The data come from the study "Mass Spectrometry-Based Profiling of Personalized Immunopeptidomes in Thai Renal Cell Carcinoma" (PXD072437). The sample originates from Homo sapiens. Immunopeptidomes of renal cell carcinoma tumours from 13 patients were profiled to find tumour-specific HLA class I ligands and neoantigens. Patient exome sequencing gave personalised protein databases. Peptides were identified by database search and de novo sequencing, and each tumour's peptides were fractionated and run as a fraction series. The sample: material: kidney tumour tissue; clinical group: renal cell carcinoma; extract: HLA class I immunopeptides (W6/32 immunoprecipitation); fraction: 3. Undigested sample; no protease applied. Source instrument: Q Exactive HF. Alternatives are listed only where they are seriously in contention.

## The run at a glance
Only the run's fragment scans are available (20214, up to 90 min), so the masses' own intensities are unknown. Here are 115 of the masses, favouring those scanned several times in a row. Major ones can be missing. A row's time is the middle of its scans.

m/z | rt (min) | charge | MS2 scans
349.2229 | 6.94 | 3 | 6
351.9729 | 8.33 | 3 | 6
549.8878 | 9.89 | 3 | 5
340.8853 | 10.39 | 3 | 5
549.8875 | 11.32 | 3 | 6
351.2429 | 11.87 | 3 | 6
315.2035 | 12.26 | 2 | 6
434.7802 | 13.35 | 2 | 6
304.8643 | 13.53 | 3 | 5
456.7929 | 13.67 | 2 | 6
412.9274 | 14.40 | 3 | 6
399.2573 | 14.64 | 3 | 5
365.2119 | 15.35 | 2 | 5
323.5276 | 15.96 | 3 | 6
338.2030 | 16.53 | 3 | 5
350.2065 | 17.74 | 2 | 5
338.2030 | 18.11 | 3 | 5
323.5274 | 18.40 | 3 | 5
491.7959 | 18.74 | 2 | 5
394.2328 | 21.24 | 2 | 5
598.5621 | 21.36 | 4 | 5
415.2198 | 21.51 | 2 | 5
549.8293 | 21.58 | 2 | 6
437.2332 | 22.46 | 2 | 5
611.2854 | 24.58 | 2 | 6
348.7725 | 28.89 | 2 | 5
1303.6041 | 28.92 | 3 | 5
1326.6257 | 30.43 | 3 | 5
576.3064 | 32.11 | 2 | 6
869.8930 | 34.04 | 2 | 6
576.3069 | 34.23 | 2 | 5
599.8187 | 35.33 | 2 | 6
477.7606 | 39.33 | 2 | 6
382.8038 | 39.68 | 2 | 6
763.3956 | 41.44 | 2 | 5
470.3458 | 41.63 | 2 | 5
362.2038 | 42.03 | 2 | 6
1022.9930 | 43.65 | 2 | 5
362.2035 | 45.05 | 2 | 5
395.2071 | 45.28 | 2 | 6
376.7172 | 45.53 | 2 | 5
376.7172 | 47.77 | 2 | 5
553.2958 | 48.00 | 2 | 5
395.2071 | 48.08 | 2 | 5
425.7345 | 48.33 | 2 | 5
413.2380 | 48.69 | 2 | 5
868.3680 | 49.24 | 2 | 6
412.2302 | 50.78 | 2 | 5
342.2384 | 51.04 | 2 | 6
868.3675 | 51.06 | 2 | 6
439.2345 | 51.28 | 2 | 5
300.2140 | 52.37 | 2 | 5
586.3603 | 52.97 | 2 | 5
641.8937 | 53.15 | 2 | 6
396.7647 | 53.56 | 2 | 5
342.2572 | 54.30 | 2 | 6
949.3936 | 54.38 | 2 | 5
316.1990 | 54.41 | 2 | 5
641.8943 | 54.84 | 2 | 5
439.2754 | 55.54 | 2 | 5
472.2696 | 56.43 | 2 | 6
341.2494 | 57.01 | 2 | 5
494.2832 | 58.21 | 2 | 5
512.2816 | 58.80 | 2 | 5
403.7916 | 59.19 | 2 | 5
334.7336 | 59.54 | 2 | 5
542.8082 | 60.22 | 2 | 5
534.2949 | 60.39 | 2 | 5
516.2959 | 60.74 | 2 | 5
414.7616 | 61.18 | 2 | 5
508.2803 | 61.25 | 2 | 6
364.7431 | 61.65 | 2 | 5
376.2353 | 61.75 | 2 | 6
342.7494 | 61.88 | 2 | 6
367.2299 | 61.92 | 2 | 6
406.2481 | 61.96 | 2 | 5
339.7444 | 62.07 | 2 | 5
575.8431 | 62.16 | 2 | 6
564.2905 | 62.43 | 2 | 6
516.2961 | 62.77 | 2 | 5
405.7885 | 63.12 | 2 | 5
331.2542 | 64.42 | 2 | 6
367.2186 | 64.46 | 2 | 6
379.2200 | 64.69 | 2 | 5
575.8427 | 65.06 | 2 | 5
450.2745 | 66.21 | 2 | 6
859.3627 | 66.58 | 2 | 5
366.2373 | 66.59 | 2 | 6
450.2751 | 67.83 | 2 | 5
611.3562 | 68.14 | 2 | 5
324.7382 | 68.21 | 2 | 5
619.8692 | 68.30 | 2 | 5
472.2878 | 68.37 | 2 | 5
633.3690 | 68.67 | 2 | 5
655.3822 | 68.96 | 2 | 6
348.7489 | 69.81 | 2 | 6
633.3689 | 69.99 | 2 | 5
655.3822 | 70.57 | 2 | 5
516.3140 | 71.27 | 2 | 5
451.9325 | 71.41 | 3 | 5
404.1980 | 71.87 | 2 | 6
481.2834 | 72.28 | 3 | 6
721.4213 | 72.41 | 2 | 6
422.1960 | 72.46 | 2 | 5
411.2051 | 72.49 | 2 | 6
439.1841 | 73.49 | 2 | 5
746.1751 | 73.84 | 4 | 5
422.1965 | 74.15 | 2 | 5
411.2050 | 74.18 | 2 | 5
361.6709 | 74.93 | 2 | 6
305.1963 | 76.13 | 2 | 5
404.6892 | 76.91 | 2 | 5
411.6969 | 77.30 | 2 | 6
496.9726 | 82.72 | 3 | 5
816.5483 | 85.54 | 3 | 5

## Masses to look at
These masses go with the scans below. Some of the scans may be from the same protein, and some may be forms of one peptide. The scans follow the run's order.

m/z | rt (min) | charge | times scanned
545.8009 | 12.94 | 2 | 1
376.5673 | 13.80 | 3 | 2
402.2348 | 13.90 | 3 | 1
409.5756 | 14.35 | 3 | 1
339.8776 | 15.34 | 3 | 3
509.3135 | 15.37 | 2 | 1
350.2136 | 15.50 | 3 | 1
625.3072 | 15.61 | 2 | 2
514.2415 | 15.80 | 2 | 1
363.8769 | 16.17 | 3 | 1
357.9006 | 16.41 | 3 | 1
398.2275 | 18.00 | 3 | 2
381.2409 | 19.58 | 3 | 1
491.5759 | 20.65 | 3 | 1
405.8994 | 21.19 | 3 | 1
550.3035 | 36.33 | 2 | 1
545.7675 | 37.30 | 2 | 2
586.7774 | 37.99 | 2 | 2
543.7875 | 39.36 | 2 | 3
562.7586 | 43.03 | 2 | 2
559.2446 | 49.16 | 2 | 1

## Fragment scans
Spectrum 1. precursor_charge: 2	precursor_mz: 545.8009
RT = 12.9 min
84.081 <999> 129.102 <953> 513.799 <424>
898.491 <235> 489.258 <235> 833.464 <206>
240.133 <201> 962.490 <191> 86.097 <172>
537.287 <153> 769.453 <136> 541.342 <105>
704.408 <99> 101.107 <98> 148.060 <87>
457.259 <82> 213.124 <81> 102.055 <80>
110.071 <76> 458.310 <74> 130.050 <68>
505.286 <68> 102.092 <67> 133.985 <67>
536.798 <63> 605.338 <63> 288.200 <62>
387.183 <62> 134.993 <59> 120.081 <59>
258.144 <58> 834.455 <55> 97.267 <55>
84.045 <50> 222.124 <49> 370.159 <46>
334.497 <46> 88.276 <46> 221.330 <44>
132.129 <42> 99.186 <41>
Fragment assignments: 288.20 = y2 +RL | 458.31 = y4 +AV | 605.34 = y5 +M[+15.9949] | 704.41 = y6 +V | 833.46 = y7 +E | 962.49 = y8 +E | 258.14 = b2 +KE | 387.18 = b3 +E | 541.34 = y5-CH4SO | 769.45 = y7-CH4SO | 898.49 = y8-CH4SO | 240.13 = b2-H2O | 370.16 = b3-NH3 | 101.11 = a1 | 513.80 = precursor-CH4SO^2 | 536.80 = precursor-H2O^2 | 537.29 = precursor-NH3^2 | 84.05 = E-H2O immonium | 84.08 = K-NH3 immonium | 86.10 = L/I immonium | 102.06 = E immonium
Proposed sequence: KEEVM[+15.9949]AVRL
ID confidence: 99%
Close rivals: none

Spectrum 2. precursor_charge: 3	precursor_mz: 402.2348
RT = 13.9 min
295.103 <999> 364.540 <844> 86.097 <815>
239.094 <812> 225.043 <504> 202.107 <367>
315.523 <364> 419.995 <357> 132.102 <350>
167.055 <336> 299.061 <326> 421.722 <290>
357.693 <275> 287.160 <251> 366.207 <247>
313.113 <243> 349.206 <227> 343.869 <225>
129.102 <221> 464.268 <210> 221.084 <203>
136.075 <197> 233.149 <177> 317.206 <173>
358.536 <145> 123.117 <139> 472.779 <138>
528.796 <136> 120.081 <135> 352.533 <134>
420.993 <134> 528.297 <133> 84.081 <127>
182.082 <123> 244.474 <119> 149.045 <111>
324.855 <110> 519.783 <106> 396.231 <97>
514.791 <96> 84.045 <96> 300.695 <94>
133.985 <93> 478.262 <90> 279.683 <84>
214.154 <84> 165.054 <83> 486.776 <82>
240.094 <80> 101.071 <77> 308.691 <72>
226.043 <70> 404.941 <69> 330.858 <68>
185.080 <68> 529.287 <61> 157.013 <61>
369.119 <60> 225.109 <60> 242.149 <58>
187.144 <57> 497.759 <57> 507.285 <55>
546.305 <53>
Fragment assignments: 132.10 = y1 +L | 233.15 = y2 +T | 308.69 = b4^2 | 366.21 = b5^2 +D | 486.78 = b7^2 +QL | 357.69 = b5-NH3^2 | 421.72 = b6-NH3^2 | 478.26 = b7-NH3^2 | 528.30 = b8-H2O^2 | 528.80 = b8-NH3^2 | 396.23 = precursor-H2O^3 | 84.05 = Q-NH3 immonium | 86.10 = L/I immonium | 101.07 = Q immonium | 120.08 = F immonium
Proposed sequence: RRFRDQLTL
ID confidence: 90%
Close rivals: none

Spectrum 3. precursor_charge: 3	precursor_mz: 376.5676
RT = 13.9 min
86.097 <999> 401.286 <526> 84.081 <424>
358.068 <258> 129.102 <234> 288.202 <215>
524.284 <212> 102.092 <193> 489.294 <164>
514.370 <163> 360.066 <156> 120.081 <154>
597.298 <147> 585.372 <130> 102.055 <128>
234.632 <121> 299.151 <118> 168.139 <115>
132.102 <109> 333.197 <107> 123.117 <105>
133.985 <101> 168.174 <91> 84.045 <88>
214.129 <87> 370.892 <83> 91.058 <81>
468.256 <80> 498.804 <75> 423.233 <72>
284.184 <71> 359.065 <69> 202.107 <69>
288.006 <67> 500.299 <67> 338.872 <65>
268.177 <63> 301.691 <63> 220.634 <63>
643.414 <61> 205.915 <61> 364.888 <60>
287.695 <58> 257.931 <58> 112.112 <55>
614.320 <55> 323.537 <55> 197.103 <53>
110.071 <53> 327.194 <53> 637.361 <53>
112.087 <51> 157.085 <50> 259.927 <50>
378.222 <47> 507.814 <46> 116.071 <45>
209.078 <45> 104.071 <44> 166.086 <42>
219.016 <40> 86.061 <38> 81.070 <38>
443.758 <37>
Fragment assignments: 132.10 = y1 +L | 288.20 = y2 +R | 401.29 = y3 +L | 514.37 = y4 +I | 643.41 = y5 +E | 500.30 = y8^2 +RAE | 614.32 = b5 | 498.80 = b8^2 +ILR | 268.18 = b2-NH3 | 468.26 = b4-NH3 | 234.63 = b4-NH3^2 | 597.30 = b5-NH3 | 299.15 = b5-NH3^2 | 370.89 = precursor-NH3^3 | 84.05 = E-H2O immonium | 84.08 = K-NH3 immonium | 86.10 = L/I immonium | 102.06 = E immonium | 112.09 = R-NH3 immonium
Proposed sequence: KRAEEILRL
ID confidence: 99%
Close rivals: none

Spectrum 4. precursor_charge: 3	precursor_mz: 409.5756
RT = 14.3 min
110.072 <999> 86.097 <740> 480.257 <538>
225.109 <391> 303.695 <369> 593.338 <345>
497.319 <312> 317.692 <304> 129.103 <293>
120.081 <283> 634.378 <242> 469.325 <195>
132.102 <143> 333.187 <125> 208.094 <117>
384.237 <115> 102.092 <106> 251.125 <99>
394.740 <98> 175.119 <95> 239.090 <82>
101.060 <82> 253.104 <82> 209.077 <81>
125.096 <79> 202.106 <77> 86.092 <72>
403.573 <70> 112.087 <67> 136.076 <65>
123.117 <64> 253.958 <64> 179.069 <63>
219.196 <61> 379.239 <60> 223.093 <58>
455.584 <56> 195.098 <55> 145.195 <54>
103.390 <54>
Fragment assignments: 175.12 = y1 +R | 333.19 = y3 +TG | 480.26 = y4 +F | 593.34 = y5 +I | 384.24 = b3 +RVQ | 497.32 = b4 +L | 634.38 = b5 +H | 317.69 = b5^2 | 120.08 = b2-NH3^2 | 469.33 = a4 | 403.57 = precursor-H2O^3 | 86.10 = L/I immonium | 110.07 = H immonium | 112.09 = R-NH3 immonium
Proposed sequence: RVQLHIFTGR
ID confidence: 99%
Close rivals: none

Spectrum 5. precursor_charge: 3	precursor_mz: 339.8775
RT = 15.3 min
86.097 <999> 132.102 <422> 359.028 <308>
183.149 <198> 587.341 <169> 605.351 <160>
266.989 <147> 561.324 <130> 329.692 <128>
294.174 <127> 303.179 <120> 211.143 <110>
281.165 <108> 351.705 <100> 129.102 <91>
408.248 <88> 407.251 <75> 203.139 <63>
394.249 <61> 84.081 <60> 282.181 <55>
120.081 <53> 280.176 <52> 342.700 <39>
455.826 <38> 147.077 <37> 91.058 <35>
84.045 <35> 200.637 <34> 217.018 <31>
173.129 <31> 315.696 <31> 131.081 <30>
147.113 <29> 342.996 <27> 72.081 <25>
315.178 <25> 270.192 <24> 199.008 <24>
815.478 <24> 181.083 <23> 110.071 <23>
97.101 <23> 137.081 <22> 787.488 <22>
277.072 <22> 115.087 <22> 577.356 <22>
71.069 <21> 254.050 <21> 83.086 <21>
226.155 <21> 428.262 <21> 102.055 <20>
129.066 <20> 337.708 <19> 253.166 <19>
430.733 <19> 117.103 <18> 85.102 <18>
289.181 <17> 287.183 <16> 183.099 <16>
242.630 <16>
Fragment assignments: 132.10 = y1 +L | 203.14 = y2 +A | 270.19 = b2 +IR | 407.25 = b3 +H | 605.35 = b5 +PT | 303.18 = b5^2 | 351.71 = b6^2 +P | 408.25 = b7^2 +L | 253.17 = b2-NH3 | 587.34 = b5-H2O | 294.17 = b5-H2O^2 | 342.70 = b6-H2O^2 | 577.36 = a5 | 183.15 = int(PL-CO) | 211.14 = int(PL) | 282.18 = int(PLA) | 86.10 = L/I immonium | 110.07 = H immonium
Proposed sequence: IRHPTPLAL
ID confidence: 99%
Close rivals: none

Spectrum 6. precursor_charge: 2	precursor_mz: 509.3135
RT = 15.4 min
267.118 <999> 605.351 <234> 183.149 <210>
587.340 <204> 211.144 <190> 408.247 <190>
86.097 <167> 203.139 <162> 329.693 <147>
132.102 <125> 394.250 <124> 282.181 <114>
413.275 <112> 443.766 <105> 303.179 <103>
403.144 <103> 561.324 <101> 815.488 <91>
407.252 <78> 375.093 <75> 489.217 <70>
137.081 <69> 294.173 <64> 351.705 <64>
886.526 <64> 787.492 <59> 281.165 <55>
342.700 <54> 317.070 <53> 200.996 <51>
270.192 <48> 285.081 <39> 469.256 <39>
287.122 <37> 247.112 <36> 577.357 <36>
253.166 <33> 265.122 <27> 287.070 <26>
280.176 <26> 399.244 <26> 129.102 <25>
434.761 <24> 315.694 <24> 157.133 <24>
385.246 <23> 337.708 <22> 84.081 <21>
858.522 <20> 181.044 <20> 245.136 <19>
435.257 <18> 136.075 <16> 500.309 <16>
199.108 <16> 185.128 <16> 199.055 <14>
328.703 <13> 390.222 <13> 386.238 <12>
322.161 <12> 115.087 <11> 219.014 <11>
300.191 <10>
Same neutral mass as scan 5, in a different charge state and at about the same time. Recurring here: scan 5's b2, b3, b5, b5^2, b6^2, b7^2, y1 and y2.
Fragment assignments: 132.10 = y1 +L | 203.14 = y2 +A | 413.28 = y4 +PL | 270.19 = b2 +IR | 407.25 = b3 +H | 605.35 = b5 +PT | 303.18 = b5^2 | 351.71 = b6^2 +P | 815.49 = b7 +L | 408.25 = b7^2 | 886.53 = b8 +A | 443.77 = b8^2 | 185.13 = y2-H2O | 253.17 = b2-NH3 | 390.22 = b3-NH3 | 587.34 = b5-H2O | 294.17 = b5-H2O^2 | 342.70 = b6-H2O^2 | 399.24 = b7-H2O^2 | 434.76 = b8-H2O^2 | 435.26 = b8-NH3^2 | 577.36 = a5 | 787.49 = a7 | 500.31 = precursor-H2O^2 | 282.18 = int(PLA) | 86.10 = L/I immonium
Proposed sequence: IRHPTPLAL
ID confidence: 99%
Close rivals: none

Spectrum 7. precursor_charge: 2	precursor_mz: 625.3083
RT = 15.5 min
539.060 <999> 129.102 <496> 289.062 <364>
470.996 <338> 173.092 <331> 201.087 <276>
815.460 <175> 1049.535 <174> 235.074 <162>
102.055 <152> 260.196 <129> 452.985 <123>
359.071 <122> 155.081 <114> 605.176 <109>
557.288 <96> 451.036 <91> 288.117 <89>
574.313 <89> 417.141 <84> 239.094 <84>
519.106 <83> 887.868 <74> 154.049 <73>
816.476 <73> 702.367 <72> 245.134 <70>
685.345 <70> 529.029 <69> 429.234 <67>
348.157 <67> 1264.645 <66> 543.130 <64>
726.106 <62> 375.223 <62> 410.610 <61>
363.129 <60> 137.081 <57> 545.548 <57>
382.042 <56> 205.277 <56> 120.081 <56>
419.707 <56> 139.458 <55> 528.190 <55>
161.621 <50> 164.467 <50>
Fragment assignments: 260.20 = y2 +KL | 375.22 = y3 +D | 574.31 = y5 +QA | 702.37 = y6 +Q | 815.46 = y7 +L | 1049.54 = y9 +SM[+15.9949] | 201.09 = b2 +AE | 288.12 = b3 +S | 429.23 = y4-NH3 | 557.29 = y5-NH3 | 685.35 = y6-NH3 | 417.14 = b4-H2O | 173.09 = a2 | 348.16 = int(SM[+15.9949]L) | 102.06 = E immonium
Proposed sequence: AESM[+15.9949]LQQADKL
ID confidence: 99%
Close rivals: none

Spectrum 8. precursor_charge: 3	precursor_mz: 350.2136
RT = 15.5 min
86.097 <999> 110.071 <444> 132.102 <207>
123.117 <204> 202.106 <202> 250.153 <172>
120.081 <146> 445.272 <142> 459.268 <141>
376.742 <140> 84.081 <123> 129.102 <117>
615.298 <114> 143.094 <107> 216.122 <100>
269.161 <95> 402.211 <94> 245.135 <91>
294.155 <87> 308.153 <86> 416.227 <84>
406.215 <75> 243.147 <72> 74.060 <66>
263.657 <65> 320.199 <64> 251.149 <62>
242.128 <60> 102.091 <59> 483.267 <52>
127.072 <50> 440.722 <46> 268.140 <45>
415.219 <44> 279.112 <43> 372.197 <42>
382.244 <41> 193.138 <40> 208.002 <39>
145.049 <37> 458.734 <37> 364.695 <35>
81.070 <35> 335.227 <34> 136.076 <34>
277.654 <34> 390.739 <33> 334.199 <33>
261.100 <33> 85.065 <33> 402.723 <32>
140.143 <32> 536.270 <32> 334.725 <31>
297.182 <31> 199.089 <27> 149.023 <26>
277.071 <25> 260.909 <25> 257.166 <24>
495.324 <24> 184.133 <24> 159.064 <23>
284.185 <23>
Fragment assignments: 132.10 = y1 +L | 269.16 = y2 +H | 382.24 = y3 +L | 495.32 = y4 +L | 268.14 = b2 +[-17.0265]-QR | 483.27 = b4 +SK | 277.65 = b5^2 +A | 334.20 = b6^2 +L | 390.74 = b7^2 +L | 459.27 = b8^2 +H | 251.15 = y2-H2O | 84.08 = K-NH3 immonium | 86.10 = L/I immonium | 110.07 = H immonium
Proposed sequence: [-17.0265]-QRSKALLHL
ID confidence: 99%
Close rivals: none

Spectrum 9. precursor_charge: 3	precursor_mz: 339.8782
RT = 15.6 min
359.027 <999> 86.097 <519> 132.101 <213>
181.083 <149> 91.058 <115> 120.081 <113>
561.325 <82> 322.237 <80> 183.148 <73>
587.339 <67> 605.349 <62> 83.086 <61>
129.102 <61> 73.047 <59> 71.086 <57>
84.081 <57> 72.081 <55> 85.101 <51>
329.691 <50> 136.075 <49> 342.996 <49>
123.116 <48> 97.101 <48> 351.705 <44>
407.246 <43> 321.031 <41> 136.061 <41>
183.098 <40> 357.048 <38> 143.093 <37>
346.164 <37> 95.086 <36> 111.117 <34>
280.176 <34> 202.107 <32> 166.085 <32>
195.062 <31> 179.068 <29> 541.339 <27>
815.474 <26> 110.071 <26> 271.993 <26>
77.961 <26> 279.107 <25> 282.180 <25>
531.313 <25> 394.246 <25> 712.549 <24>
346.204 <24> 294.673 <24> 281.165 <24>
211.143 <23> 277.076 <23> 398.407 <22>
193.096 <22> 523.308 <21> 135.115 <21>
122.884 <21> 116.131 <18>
Same neutral mass as scan 6, in a different charge state and at about the same time. The peaks in common include that scan's b3, b5, b6^2, b7 and y1.
Fragment assignments: 132.10 = y1 +L | 407.25 = b3 +IRH | 605.35 = b5 +PT | 351.71 = b6^2 +P | 815.47 = b7 +L | 587.34 = b5-H2O | 282.18 = int(PLA) | 86.10 = L/I immonium | 110.07 = H immonium
Proposed sequence: IRHPTPLAL
ID confidence: 98%
Close rivals: none

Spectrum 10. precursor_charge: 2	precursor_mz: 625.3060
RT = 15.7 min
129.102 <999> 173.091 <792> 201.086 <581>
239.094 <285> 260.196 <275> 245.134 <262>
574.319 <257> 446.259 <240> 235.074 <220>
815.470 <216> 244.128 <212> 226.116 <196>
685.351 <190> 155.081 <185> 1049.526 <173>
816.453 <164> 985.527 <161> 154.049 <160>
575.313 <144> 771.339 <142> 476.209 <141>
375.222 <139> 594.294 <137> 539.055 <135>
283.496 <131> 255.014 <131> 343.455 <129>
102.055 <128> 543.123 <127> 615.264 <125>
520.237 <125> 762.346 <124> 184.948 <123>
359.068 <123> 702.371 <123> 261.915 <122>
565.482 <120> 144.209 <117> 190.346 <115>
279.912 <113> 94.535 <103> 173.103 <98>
Same precursor as scan 7 and at about the same time. Recurring here: that scan's b2, y2, y3, y5, y6 and y9.
Fragment assignments: 260.20 = y2 +KL | 375.22 = y3 +D | 446.26 = y4 +A | 574.32 = y5 +Q | 702.37 = y6 +Q | 1049.53 = y9 +SM[+15.9949]L | 201.09 = b2 +AE | 685.35 = y6-NH3 | 985.53 = y9-CH4SO | 173.09 = a2 | 102.06 = E immonium
Proposed sequence: AESM[+15.9949]LQQADKL
ID confidence: 99%
Close rivals: none

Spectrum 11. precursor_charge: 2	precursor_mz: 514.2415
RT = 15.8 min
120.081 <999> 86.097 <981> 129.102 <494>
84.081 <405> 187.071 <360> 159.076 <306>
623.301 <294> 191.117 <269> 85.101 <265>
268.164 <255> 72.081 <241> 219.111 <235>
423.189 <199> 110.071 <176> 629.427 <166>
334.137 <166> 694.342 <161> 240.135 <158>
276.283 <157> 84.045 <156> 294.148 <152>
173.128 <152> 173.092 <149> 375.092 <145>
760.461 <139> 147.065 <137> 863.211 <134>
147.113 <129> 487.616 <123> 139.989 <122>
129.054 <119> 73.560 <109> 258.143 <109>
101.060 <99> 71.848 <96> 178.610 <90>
Fragment assignments: 294.15 = y2 +KM[+15.9949] | 423.19 = y3 +E | 623.30 = y5 +SI | 694.34 = y6 +A | 187.07 = b2 +GE | 334.14 = b3 +F | 159.08 = a2 | 191.12 = int(FA-CO) | 219.11 = int(FA) | 240.14 = int(EK-H2O) | 258.14 = int(EK) | 84.05 = E-H2O immonium | 84.08 = K-NH3 immonium | 86.10 = L/I immonium | 120.08 = F immonium
Proposed sequence: GEFASIEKM[+15.9949]
ID confidence: 99%
Close rivals: none

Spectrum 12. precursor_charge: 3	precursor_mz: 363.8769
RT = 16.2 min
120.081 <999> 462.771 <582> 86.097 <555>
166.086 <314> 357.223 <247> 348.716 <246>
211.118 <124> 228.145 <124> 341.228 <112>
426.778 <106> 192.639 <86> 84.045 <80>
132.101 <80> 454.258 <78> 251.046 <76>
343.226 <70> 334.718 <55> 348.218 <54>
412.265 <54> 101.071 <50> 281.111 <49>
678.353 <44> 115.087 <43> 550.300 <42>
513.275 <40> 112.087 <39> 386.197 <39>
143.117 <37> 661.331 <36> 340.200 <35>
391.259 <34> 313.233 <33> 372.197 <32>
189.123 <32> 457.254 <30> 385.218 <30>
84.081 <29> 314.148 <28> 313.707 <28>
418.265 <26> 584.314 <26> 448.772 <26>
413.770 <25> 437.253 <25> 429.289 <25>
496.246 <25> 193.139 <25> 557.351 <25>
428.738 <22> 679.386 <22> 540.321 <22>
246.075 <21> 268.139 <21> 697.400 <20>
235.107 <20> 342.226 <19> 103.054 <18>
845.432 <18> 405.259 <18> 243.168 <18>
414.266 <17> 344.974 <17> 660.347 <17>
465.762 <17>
Fragment assignments: 166.09 = y1 +F | 281.11 = y2 +D | 550.30 = y4 +RI | 678.35 = y5 +Q | 228.15 = b2 +AR | 341.23 = b3 +L | 412.27 = b4 +A | 540.32 = b5 +Q | 348.72 = b6^2 +R | 405.26 = b7^2 +I | 462.77 = b8^2 +D | 660.35 = y5-H2O | 661.33 = y5-NH3 | 211.12 = b2-NH3 | 340.20 = b6-NH3^2 | 454.26 = b8-NH3^2 | 313.23 = a3 | 385.22 = int(RID) | 513.28 = int(QRID) | 84.05 = Q-NH3 immonium | 86.10 = L/I immonium | 101.07 = Q immonium | 112.09 = R-NH3 immonium | 120.08 = F immonium
Proposed sequence: ARLAQRIDF
ID confidence: 99%
Close rivals: none

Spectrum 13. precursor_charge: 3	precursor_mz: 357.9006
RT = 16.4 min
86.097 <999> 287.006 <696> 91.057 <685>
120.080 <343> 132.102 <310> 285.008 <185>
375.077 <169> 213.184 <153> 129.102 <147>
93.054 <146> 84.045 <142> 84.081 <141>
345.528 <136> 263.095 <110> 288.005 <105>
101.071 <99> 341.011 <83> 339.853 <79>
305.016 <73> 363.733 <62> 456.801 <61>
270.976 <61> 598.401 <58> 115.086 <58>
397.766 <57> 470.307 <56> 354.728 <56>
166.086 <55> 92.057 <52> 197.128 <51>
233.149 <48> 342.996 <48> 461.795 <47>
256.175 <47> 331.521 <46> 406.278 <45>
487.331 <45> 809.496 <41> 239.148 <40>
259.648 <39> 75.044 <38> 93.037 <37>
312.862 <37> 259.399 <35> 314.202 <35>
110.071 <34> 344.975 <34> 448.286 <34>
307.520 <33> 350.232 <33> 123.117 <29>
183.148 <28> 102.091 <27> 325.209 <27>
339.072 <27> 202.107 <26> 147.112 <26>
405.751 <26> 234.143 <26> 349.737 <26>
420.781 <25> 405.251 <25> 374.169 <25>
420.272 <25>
Fragment assignments: 132.10 = y1 +L | 233.15 = y2 +T | 256.18 = b2 +VR | 470.31 = b4 +IT | 598.40 = b5 +K | 363.73 = b6^2 +Q | 420.27 = b7^2 +L | 239.15 = b2-NH3 | 120.08 = b2-NH3^2 | 354.73 = b6-H2O^2 | 461.80 = b8-H2O^2 | 84.05 = Q-NH3 immonium | 84.08 = K-NH3 immonium | 86.10 = L/I immonium | 101.07 = Q immonium
Proposed sequence: VRITKQLTL
ID confidence: 99%
Close rivals: none

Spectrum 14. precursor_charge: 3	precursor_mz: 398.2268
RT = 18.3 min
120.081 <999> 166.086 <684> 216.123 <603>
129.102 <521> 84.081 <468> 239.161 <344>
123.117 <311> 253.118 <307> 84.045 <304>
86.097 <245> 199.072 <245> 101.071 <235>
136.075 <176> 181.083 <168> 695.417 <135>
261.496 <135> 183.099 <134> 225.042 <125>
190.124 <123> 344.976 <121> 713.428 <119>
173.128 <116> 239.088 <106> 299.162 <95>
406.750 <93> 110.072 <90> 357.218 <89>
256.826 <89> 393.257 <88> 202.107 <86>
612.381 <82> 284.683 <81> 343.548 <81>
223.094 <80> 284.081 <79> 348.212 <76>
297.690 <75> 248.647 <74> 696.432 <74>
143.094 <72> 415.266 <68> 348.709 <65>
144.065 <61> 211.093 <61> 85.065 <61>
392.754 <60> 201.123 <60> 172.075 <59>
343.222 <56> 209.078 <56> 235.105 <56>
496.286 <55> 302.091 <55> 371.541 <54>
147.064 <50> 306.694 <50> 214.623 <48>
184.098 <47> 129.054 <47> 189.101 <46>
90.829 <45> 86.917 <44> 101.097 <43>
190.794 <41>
Fragment assignments: 166.09 = y1 +F | 253.12 = y2 +S | 612.38 = b5 | 306.69 = b5^2 | 713.43 = b6 +T | 357.22 = b6^2 | 406.75 = b7^2 +V | 235.11 = y2-H2O | 496.29 = b4-NH3 | 248.65 = b4-NH3^2 | 297.69 = b5-H2O^2 | 695.42 = b6-H2O | 348.21 = b6-H2O^2 | 348.71 = b6-NH3^2 | 84.05 = Q-NH3 immonium | 84.08 = K-NH3 immonium | 86.10 = L/I immonium | 101.07 = Q immonium | 120.08 = F immonium
Proposed sequence: KRLDVTVQSF
ID confidence: 99%
Close rivals: none

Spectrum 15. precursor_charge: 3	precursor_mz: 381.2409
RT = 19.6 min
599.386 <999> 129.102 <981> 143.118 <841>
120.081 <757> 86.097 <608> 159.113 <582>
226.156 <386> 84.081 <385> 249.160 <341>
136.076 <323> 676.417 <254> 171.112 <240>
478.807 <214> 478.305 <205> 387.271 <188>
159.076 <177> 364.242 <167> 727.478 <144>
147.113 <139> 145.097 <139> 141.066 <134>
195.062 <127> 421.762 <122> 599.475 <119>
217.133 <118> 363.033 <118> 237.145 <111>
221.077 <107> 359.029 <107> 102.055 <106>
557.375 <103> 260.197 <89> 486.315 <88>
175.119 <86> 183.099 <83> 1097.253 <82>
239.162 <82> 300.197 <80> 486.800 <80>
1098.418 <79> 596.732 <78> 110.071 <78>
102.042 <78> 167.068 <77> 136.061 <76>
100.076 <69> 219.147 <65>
Fragment assignments: 175.12 = y1 +R | 599.39 = y5 | 300.20 = y5^2 | 727.48 = y6 +K | 364.24 = y6^2 | 486.32 = y8^2 +FP | 171.11 = b2 +AV | 143.12 = a2 | 84.08 = K-NH3 immonium | 86.10 = L/I immonium | 120.08 = F immonium
Proposed sequence: AVFPKPLITR
ID confidence: 90%
Close rivals: none

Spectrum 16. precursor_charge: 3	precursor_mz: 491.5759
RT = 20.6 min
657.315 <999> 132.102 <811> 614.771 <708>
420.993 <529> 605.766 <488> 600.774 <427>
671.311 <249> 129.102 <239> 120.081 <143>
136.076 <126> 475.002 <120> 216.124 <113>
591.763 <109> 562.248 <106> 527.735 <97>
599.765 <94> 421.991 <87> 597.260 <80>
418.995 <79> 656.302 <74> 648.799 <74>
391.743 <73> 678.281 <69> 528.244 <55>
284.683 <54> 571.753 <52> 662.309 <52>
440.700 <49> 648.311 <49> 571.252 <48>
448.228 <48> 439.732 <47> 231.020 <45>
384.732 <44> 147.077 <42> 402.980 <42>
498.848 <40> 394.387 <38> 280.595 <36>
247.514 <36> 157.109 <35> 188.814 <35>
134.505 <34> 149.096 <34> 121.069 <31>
Fragment assignments: 132.10 = y1 +L | 678.28 = b5 | 527.74 = b8^2 +RGY | 571.25 = b9^2 +S | 614.77 = b10^2 +S | 671.31 = b11^2 +L | 562.25 = b9-H2O^2 | 605.77 = b10-H2O^2 | 662.31 = b11-H2O^2 | 136.08 = Y immonium | 571.75 = b9^2 13C
Proposed sequence: RENYDRGYSSLL
ID confidence: 90%
Close rivals: none

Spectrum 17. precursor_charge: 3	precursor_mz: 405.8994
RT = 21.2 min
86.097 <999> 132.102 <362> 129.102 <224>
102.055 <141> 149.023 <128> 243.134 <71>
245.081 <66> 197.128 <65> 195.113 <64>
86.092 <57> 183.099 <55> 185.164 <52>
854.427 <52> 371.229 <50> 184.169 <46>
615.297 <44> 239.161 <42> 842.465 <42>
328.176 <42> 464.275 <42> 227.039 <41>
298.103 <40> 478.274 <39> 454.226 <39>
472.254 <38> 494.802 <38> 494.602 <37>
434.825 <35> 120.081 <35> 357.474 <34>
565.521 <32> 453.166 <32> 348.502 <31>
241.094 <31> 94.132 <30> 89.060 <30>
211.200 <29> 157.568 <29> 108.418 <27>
Fragment assignments: 132.10 = y1 +L | 371.23 = b3 +KEL | 615.30 = b5 +ED | 842.47 = b7 +KV | 478.27 = b8^2 +I | 243.13 = y2-H2O | 86.10 = L/I immonium | 102.06 = E immonium
Proposed sequence: KELEDKVIEL
ID confidence: 99%
Close rivals: none

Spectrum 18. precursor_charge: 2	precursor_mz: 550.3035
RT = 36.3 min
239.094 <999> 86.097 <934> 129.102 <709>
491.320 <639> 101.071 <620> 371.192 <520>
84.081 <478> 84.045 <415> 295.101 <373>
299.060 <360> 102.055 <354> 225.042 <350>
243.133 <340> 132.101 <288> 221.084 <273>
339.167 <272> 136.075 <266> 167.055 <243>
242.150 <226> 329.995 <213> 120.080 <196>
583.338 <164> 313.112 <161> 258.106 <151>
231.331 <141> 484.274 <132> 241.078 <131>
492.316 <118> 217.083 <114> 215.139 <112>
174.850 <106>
Fragment assignments: 132.10 = y1 +L | 243.13 = b2 +LE | 371.19 = b3 +Q | 484.27 = b4 +L | 583.34 = b5 +V | 242.15 = y2-H2O | 215.14 = a2 | 84.05 = E-H2O immonium | 86.10 = L/I immonium | 101.07 = Q immonium | 102.06 = E immonium
Proposed sequence: LEQLVQEQL
ID confidence: 98%
Close rivals: none

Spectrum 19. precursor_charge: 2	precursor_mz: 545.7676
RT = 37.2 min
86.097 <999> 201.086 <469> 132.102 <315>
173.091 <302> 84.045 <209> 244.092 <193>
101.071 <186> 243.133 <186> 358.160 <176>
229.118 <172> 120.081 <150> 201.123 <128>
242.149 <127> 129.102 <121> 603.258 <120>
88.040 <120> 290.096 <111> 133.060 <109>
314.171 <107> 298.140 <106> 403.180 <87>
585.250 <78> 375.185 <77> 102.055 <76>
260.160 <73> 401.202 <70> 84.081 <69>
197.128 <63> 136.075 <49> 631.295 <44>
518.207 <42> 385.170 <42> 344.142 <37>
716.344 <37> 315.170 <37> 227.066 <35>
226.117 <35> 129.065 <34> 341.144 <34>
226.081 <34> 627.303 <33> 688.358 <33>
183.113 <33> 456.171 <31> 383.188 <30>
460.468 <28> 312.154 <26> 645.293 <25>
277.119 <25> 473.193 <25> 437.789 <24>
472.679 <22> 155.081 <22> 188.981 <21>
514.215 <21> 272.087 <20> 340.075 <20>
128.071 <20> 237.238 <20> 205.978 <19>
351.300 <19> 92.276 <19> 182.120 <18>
Fragment assignments: 132.10 = y1 +L | 260.16 = y2 +Q | 375.19 = y3 +D | 201.09 = b2 +AE | 314.17 = b3 +I | 401.20 = b4 +S | 603.26 = b6 +SD | 716.34 = b7 +I | 242.15 = y2-H2O | 243.13 = y2-NH3 | 358.16 = y3-NH3 | 383.19 = b4-H2O | 585.25 = b6-H2O | 173.09 = a2 | 183.11 = int(IS-H2O) | 201.12 = int(IS) | 229.12 = int(DI) | 244.09 = int(DQ) | 272.09 = int(SSD-H2O) | 290.10 = int(SSD) | 344.14 = int(DID) | 403.18 = int(ISSD) | 84.05 = E-H2O immonium | 86.10 = L/I immonium | 88.04 = D immonium | 101.07 = Q immonium | 102.06 = E immonium
Proposed sequence: AEISSDIDQL
ID confidence: 99%
Close rivals: none

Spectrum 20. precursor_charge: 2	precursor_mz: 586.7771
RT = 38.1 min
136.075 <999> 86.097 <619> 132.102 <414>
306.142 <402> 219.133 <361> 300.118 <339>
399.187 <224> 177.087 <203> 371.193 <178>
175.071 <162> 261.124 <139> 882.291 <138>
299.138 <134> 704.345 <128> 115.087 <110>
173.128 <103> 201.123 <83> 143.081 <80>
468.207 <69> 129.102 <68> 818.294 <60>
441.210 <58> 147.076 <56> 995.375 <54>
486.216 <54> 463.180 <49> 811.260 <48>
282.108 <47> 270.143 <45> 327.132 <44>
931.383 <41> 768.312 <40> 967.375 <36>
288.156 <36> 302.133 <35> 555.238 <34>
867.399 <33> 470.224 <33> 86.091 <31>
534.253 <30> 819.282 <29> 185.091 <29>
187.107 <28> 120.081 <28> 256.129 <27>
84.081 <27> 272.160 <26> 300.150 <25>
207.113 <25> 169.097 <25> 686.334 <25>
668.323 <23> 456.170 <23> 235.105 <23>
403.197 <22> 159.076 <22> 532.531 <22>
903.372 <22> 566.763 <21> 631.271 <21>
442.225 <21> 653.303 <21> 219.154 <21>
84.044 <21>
Fragment assignments: 132.10 = y1 +L | 219.13 = y2 +S | 704.35 = y7 | 143.08 = b2 +AA | 306.14 = b3 +Y | 653.30 = b6 +YPS | 768.31 = b7 +D | 867.40 = b8 +V | 201.12 = y2-H2O | 288.16 = y3-H2O | 686.33 = y7-H2O | 115.09 = a2 | 147.08 = int(SS-CO) | 169.10 = int(VS-H2O) | 175.07 = int(SS) | 185.09 = int(PS) | 187.11 = int(VS) | 207.11 = int(AY-CO) | 235.11 = int(AY) | 261.12 = int(YP) | 282.11 = int(PSD-H2O) | 299.14 = int(YY-CO) | 300.12 = int(PSD) | 302.13 = int(SDV) | 327.13 = int(YY) | 399.19 = int(PSDV) | 463.18 = int(YPSD) | 486.22 = int(PSDVS) | 86.10 = L/I immonium | 136.08 = Y immonium
Proposed sequence: AAYYPSDVSSL
ID confidence: 99%
Close rivals: none

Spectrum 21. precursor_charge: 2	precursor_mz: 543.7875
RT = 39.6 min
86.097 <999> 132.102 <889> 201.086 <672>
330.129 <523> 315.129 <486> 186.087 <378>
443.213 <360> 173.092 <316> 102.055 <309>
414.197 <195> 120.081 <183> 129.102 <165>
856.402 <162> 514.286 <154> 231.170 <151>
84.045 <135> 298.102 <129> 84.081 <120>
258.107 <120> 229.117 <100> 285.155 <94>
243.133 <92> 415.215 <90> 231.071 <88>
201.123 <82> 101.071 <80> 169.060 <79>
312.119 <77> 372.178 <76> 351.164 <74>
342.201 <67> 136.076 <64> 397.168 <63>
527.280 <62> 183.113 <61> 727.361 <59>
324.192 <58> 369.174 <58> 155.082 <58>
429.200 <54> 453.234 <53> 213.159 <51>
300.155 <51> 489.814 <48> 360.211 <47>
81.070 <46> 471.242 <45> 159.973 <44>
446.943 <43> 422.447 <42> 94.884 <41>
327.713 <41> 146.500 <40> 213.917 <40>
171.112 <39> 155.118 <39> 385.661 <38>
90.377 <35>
Fragment assignments: 132.10 = y1 +L | 231.17 = y2 +V | 360.21 = y3 +E | 201.09 = b2 +AE | 330.13 = b3 +E | 443.21 = b4 +L | 727.36 = b7 +VGQ | 856.40 = b8 +E | 213.16 = y2-H2O | 342.20 = y3-H2O | 471.24 = y4-NH3 | 527.28 = y5-H2O | 312.12 = b3-H2O | 173.09 = a2 | 415.22 = a4 | 186.09 = int(GQ) | 201.12 = int(EV-CO) | 229.12 = int(EV) | 243.13 = int(EL) | 258.11 = int(QE) | 285.16 = int(VGQ) | 315.13 = int(GQE) | 372.18 = int(EEL) | 414.20 = int(VGQE) | 84.05 = E-H2O immonium | 86.10 = L/I immonium | 101.07 = Q immonium | 102.06 = E immonium
Proposed sequence: AEELVGQEVL
ID confidence: 99%
Close rivals: none

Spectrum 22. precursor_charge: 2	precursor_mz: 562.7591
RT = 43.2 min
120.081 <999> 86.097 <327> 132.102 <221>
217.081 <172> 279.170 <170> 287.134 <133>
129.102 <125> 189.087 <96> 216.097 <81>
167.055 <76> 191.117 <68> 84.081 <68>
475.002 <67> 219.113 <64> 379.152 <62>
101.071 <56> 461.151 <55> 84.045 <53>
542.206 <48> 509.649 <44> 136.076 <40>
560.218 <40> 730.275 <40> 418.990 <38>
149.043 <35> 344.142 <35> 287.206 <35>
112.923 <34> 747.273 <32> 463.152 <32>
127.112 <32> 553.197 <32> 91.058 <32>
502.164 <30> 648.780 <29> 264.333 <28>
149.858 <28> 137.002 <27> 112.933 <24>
Fragment assignments: 132.10 = y1 +L | 279.17 = y2 +F | 217.08 = b2 +SE | 461.15 = b4 +ED | 560.22 = b5 +V | 542.21 = b5-H2O | 189.09 = a2 | 191.12 = int(AF-CO) | 216.10 = int(SQ) | 219.11 = int(AF) | 287.13 = int(SQA) | 344.14 = int(EDV) | 84.05 = E-H2O immonium | 86.10 = L/I immonium | 101.07 = Q immonium | 120.08 = F immonium
Proposed sequence: SEEDVSQAFL
ID confidence: 99%
Close rivals: none

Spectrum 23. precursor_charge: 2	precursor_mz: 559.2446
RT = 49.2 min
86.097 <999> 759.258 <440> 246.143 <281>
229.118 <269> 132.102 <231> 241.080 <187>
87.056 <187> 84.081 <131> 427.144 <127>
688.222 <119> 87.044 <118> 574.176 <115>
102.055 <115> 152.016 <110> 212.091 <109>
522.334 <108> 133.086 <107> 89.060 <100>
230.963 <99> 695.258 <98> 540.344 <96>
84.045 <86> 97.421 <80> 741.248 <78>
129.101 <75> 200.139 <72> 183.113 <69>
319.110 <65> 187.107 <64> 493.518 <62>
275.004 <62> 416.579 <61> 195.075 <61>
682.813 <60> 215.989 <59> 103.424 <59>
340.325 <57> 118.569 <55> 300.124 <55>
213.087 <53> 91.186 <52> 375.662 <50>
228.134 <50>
Fragment assignments: 132.10 = y1 +L | 246.14 = y2 +N | 241.08 = b2 +[-17.0265]-QE | 427.14 = b4 +EG | 574.18 = b5 +M[+15.9949] | 688.22 = b6 +N | 759.26 = b7 +A | 228.13 = y2-H2O | 229.12 = y2-NH3 | 695.26 = b7-CH4SO | 741.25 = b7-H2O | 84.05 = a1 | 213.09 = a2 | 86.10 = L/I immonium | 87.06 = N immonium | 102.06 = E immonium
Proposed sequence: [-17.0265]-QEEGM[+15.9949]NAINL
ID confidence: 99%
Close rivals: none

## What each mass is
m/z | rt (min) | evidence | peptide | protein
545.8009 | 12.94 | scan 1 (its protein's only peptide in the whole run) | KEEVM[+15.9949]AVRL | EVI5 (or a close relative) (rests on one peptide)
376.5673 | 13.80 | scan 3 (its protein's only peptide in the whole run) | KRAEEILRL | SNX15 (rests on one peptide)
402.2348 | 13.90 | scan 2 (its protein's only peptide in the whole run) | RRFRDQLTL | ZNF467 (rests on one peptide)
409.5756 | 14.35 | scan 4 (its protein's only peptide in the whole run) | RVQLHIFTGR | ZFC3H1 (rests on one peptide)
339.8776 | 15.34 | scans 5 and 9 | IRHPTPLAL | HSPG2
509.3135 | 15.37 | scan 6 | IRHPTPLAL | HSPG2
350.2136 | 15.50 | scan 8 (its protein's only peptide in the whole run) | [-17.0265]-QRSKALLHL | TTC27 (rests on one peptide)
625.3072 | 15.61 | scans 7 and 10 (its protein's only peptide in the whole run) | AESM[+15.9949]LQQADKL | PLS3 (rests on one peptide)
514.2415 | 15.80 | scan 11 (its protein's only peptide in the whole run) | GEFASIEKM[+15.9949] | RREB1 (rests on one peptide)
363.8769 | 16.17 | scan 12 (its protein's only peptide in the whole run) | ARLAQRIDF | MED17 (rests on one peptide)
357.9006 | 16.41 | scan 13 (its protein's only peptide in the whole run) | VRITKQLTL | HELZ2 (rests on one peptide)
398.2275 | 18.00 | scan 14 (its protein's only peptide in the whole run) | KRLDVTVQSF | FAM98A (or a close relative) (rests on one peptide)
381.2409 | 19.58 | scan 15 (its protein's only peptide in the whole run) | AVFPKPLITR | NRP1 (rests on one peptide)
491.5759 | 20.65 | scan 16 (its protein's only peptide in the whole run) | RENYDRGYSSLL | DDX5 (rests on one peptide)
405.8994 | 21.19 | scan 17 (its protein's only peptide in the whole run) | KELEDKVIEL | EPB41L3 (rests on one peptide)
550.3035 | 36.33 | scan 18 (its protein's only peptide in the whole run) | LEQLVQEQL | BCL2L12 (rests on one peptide)
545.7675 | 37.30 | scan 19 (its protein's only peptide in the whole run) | AEISSDIDQL | PPARG (rests on one peptide)
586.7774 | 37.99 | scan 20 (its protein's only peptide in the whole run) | AAYYPSDVSSL | ABHD6 (rests on one peptide)
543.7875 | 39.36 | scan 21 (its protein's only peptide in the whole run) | AEELVGQEVL | PLAAT3 (rests on one peptide)
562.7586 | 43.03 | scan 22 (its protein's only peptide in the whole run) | SEEDVSQAFL | MYLK (rests on one peptide)
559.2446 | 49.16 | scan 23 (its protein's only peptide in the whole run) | [-17.0265]-QEEGM[+15.9949]NAINL | PARVA (rests on one peptide)